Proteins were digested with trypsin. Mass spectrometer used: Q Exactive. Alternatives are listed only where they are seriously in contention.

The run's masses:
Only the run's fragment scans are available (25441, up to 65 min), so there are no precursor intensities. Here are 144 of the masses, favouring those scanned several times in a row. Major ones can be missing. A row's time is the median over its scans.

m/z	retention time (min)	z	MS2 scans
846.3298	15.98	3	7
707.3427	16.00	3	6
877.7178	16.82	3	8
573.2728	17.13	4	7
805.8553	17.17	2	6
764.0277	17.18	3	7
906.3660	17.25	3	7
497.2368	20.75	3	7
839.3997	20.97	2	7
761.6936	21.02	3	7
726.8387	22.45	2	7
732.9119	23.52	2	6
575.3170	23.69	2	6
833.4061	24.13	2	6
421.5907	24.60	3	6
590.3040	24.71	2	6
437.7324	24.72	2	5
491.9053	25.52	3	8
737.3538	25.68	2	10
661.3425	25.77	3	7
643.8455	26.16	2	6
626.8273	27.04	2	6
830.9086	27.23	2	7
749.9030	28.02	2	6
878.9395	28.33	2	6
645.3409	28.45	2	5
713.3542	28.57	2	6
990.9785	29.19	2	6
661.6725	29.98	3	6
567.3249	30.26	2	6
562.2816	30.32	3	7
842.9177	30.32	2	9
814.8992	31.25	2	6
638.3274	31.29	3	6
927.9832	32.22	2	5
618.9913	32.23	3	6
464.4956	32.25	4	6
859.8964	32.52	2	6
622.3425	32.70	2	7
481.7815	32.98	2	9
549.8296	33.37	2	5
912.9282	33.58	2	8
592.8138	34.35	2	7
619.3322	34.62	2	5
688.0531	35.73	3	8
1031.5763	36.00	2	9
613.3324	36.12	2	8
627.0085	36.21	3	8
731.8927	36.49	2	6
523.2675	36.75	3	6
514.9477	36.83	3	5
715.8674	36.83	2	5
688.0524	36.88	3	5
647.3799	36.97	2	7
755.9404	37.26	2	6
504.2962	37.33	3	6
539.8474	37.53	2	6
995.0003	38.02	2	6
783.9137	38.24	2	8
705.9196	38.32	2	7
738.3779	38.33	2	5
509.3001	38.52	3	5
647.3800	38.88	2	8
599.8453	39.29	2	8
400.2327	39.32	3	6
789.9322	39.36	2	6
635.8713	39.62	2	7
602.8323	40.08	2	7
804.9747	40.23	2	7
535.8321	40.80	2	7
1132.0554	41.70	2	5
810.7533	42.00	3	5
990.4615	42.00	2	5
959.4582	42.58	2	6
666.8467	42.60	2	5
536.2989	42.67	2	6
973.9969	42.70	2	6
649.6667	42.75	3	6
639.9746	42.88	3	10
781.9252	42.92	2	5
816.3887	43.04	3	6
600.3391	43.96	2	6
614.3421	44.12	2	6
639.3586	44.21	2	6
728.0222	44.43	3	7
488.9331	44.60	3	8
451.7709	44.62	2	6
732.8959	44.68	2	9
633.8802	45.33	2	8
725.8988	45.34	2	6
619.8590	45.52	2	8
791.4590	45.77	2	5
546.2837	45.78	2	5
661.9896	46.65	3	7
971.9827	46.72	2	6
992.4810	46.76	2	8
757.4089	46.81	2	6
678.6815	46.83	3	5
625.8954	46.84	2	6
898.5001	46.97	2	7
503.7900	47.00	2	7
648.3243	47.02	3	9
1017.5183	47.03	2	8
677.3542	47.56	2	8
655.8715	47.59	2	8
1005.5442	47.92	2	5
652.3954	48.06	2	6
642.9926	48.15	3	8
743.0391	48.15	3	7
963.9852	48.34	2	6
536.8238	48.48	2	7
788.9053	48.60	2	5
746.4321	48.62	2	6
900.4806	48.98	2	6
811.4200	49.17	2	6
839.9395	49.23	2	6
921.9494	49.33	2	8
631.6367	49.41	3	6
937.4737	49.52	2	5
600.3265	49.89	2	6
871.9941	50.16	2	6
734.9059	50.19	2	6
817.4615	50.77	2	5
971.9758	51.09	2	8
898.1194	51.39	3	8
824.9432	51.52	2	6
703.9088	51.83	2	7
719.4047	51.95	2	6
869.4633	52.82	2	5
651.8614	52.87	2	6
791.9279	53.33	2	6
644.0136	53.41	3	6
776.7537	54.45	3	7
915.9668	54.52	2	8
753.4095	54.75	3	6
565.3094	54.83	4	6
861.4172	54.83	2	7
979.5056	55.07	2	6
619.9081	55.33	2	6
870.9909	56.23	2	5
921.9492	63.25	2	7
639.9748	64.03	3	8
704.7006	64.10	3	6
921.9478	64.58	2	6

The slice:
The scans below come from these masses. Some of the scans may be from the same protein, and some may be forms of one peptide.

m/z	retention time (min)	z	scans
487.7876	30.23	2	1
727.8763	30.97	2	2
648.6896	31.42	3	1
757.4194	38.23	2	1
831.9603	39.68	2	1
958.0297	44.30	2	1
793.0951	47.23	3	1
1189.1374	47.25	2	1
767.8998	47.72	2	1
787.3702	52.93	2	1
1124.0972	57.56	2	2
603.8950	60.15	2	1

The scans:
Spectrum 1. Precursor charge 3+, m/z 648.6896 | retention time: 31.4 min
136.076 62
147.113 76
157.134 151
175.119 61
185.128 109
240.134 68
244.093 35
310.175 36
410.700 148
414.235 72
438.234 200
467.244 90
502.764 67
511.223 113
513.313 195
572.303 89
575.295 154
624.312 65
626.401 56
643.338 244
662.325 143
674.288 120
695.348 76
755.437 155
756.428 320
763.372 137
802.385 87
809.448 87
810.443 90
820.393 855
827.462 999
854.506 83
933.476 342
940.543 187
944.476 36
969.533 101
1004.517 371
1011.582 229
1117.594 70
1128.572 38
Interpreted peaks:
immonium Y	136.076
y1	147.113
AL-CO internal	157.134
AL internal	185.128
y2	310.175
y8++	410.700
b8++	414.235
y4	438.234
y9++	467.244
y10++	502.764
b5	572.303
y5	575.295
b6	643.338
y6	662.325
b7	756.428
y7	763.372
y8-H2O	802.385
b8-H2O	809.448
b8-NH3	810.443
y8	820.393
b8	827.462
y9	933.476
b9	940.543
y10	1004.517
b10	1011.582
y11	1117.594
Matches:
  KTQVDALAIAIGTSHGAYK (prob. 99%)

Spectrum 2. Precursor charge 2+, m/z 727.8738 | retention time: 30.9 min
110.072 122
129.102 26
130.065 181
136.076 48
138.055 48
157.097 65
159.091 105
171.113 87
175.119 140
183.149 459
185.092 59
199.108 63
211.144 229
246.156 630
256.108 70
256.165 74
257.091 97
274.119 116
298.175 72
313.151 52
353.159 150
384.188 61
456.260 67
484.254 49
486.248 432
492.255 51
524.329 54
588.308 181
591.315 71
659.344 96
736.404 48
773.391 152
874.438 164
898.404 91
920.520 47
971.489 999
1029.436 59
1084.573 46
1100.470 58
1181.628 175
Interpreted peaks:
SP-CO internal	157.097
immonium W	159.091
AV internal	171.113
y1	175.119
PL-CO internal	183.149
SP internal	185.092
PT internal	199.108
PL internal	211.144
y2	246.156
b2-H2O	256.108
b2	274.119
SPL internal	298.175
PTN internal	313.151
b3-H2O	353.159
PTNA internal	384.188
a4	456.260
b4	484.254
y10++	486.248
y6	588.308
y12++	591.315
y7	659.344
y8	773.391
y9	874.438
y10	971.489
y11	1084.573
y12	1181.628
Matches:
  WSPLPTNAGAVDAR (prob. 99%)

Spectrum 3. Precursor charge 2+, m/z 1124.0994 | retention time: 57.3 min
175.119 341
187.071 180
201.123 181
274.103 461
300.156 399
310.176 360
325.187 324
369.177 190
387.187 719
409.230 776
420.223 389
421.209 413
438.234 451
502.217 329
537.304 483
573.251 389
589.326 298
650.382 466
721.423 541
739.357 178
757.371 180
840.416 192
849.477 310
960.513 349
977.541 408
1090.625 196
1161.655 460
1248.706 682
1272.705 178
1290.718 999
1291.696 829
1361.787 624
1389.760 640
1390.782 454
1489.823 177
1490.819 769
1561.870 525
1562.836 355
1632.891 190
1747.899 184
Interpreted peaks: none made
Matches: unassigned

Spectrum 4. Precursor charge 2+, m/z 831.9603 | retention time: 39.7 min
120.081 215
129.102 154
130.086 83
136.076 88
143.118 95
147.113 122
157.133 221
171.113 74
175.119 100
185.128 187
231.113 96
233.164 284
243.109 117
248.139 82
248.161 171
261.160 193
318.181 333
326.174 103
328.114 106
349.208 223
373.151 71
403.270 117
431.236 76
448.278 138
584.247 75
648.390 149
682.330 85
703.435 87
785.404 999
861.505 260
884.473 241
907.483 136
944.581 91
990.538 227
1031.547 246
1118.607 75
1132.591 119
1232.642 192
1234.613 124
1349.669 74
Interpreted peaks:
immonium F	120.081
y1-H2O	129.102
y1-NH3	130.086
LG-CO internal	143.118
y1	147.113
LG internal	171.113
a2	233.164
NQ internal	243.109
y2	248.161
b2	261.160
b3	318.181
y3	349.208
y4	448.278
y6	648.390
y9	861.505
y10	990.538
y11	1118.607
y12	1232.642
Matches:
  FLGINQEGGVSIVTTK (prob. 99%)

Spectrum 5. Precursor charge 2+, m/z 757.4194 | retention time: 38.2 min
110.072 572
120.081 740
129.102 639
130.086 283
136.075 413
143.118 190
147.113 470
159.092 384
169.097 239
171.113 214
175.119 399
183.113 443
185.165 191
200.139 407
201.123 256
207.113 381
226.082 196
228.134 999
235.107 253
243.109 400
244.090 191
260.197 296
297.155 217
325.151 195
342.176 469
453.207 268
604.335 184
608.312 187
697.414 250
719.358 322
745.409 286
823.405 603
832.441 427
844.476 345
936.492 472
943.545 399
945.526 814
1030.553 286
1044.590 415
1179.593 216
Interpreted peaks:
y1-H2O	129.102
y1-NH3	130.086
y1	147.113
a2	200.139
y2-NH3	201.123
b2	228.134
b5-H2O	453.207
y7	745.409
y8	844.476
y9	943.545
Matches:
  LNADGVVVADEVLAK picked at isotope +1 (prob. 90%)

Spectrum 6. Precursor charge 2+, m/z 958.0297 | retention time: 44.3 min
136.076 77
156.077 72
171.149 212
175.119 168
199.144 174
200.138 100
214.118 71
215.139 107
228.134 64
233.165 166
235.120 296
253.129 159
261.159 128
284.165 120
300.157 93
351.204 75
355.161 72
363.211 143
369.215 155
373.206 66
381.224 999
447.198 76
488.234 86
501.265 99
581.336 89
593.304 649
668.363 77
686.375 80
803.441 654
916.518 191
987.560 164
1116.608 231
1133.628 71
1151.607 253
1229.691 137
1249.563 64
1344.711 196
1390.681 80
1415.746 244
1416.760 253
Interpreted peaks:
a2	171.149
b2	199.144
TL internal	215.139
PH internal	235.120
LAD internal	300.157
y3-H2O	363.211
b4-H2O	369.215
STLA internal	373.206
y3	381.224
PDPH internal	447.198
y5	593.304
b7-H2O	668.363
b7	686.375
y7	803.441
y8	916.518
y9	987.560
y10	1116.608
y11	1229.691
y12	1344.711
y13	1415.746
y13 13C	1416.760
Matches:
  VVSTLADIEALPIPDPHK (prob. 99%)

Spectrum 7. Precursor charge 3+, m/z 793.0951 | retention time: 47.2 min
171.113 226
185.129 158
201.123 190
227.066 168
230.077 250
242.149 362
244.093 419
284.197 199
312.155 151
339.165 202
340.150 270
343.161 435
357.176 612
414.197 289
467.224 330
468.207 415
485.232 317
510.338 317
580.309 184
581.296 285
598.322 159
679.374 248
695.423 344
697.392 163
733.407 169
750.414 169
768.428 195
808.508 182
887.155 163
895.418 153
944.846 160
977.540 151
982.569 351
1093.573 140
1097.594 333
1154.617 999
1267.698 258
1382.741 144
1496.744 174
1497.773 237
Interpreted peaks:
VA internal	171.113
AI internal	185.129
SI internal	201.123
b2-NH3	227.066
ND internal	230.077
LQ internal	242.149
b2	244.093
IVA internal	284.197
b3-H2O	339.165
b3-NH3	340.150
IND internal	343.161
b3	357.176
AIND internal	414.197
b4-H2O	467.224
b4-NH3	468.207
b4	485.232
y4	510.338
b5-H2O	580.309
b5-NH3	581.296
b5	598.322
b6-H2O	679.374
y6	695.423
b6	697.392
b7-H2O	750.414
b7	768.428
y7	808.508
b9-H2O	977.540
y9	982.569
b10-NH3	1093.573
y10	1097.594
y11	1154.617
y12	1267.698
y13	1382.741
y14	1496.744
Matches:
  QDLQIVAINDLGDSSINAHLLK (prob. 99%)

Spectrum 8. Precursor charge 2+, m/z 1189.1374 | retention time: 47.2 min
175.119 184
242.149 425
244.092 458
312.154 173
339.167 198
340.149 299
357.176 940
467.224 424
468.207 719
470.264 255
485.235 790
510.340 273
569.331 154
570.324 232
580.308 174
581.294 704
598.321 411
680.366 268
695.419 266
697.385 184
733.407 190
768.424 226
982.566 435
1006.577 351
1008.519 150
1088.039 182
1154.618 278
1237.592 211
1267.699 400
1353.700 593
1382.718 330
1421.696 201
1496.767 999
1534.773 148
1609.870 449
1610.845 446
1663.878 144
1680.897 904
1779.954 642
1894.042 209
The same neutral mass as scan 7, at another charge and at about the same time. The peaks in common include that scan's b7, y4, y6, y9, y11, y12, y13 and y14.
Interpreted peaks:
LQ internal	242.149
b2	244.092
b3-H2O	339.167
b3-NH3	340.149
b3	357.176
b4-H2O	467.224
b4-NH3	468.207
DLQI internal	470.264
b4	485.235
y4	510.340
a5	570.324
b5-H2O	580.308
b5-NH3	581.294
b5	598.321
b6-NH3	680.366
y6	695.419
b6	697.385
b7	768.424
y9	982.566
y11	1154.618
y12	1267.699
y13	1382.718
y14	1496.767
y16-NH3	1663.878
y16	1680.897
y17	1779.954
Matches:
  QDLQIVAINDLGDSSINAHLLK (prob. 99%)

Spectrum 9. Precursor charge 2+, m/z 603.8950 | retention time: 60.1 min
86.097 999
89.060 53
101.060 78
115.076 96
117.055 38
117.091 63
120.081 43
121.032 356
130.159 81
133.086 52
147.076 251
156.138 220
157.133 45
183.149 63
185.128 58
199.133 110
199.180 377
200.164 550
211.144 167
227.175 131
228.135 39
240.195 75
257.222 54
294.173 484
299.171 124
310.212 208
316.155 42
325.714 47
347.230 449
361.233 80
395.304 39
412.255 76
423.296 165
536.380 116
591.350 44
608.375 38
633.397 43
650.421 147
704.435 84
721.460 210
Interpreted peaks:
immonium L/I	86.097
y2	147.076
a2	199.180
b2	227.175
LNA internal	299.171
PLV internal	310.212
ILNA internal	412.255
IPLV internal	423.296
b5	536.380
PLVILN internal	650.421
Matches:
  LIPLVILNALAG (prob. 55%)

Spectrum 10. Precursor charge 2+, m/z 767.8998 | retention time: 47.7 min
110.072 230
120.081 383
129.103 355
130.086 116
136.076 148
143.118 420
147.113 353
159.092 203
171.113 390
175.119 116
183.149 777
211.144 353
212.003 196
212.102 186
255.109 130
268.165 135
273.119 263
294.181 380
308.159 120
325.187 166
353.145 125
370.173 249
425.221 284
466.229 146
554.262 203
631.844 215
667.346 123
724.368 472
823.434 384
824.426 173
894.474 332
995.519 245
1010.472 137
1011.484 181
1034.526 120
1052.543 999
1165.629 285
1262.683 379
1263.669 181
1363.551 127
Interpreted peaks:
immonium F	120.081
y1-H2O	129.103
y1-NH3	130.086
LG-CO internal	143.118
y1	147.113
LG internal	171.113
PL-CO internal	183.149
PL internal	211.144
NP internal	212.102
b3-H2O	255.109
PLG internal	268.165
b3	273.119
y2	294.181
NPL internal	325.187
b4-NH3	353.145
b4	370.173
y3	425.221
b5-NH3	466.229
y4	554.262
y12++	631.844
y5	667.346
y6	724.368
y7	823.434
y8	894.474
y9	995.519
y10-H2O	1034.526
y10	1052.543
y11	1165.629
y12	1262.683
Matches:
  ASNPLGTAVGLEMFK (prob. 99%)

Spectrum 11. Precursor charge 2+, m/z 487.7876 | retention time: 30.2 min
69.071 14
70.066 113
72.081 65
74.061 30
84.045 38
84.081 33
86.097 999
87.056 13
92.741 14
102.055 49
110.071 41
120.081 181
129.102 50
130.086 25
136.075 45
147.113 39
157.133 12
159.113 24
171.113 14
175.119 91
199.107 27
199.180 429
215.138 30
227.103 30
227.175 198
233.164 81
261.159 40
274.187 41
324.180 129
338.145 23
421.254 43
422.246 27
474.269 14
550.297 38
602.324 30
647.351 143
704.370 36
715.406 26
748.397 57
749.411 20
Interpreted peaks:
immonium P	70.066
immonium V	72.081
immonium T	74.061
immonium E-H2O	84.045
immonium L/I	86.097
immonium E	102.055
immonium F	120.081
TP-CO internal	171.113
y1	175.119
TP internal	199.107
a2	199.180
IT internal	215.138
PE internal	227.103
b2	227.175
y2	274.187
y5++	324.180
y3	421.254
y4	550.297
y5	647.351
y6	748.397
Matches:
  IITPEFVR (prob. 99%)

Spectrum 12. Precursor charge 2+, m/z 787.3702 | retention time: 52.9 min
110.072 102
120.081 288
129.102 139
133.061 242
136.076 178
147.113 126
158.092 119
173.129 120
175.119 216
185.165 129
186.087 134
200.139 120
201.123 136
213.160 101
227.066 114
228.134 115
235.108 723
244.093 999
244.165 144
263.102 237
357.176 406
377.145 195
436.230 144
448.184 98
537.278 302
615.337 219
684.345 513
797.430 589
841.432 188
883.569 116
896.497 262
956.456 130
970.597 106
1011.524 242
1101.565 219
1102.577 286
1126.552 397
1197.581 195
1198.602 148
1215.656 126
Interpreted peaks:
immonium F	120.081
y1-NH3	158.092
y1	175.119
VL-CO internal	185.165
NA internal	186.087
VL internal	213.160
a2	235.108
b2	263.102
b3	377.145
y3	436.230
b4	448.184
y4	537.278
y5	684.345
y6	797.430
y7	896.497
y8	1011.524
y9	1126.552
y10	1197.581
Matches:
  DFNADDVLFTFNR (prob. 99%)

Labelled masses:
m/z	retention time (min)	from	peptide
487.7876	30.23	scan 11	IITPEFVR
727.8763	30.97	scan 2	WSPLPTNAGAVDAR
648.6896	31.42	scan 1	KTQVDALAIAIGTSHGAYK
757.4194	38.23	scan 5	LNADGVVVADEVLAK picked at isotope +1
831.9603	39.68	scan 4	FLGINQEGGVSIVTTK
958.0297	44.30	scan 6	VVSTLADIEALPIPDPHK
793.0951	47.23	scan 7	QDLQIVAINDLGDSSINAHLLK
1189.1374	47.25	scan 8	QDLQIVAINDLGDSSINAHLLK
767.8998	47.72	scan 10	ASNPLGTAVGLEMFK
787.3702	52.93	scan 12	DFNADDVLFTFNR
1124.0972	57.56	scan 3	no label
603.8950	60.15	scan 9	LIPLVILNALAG (uncertain)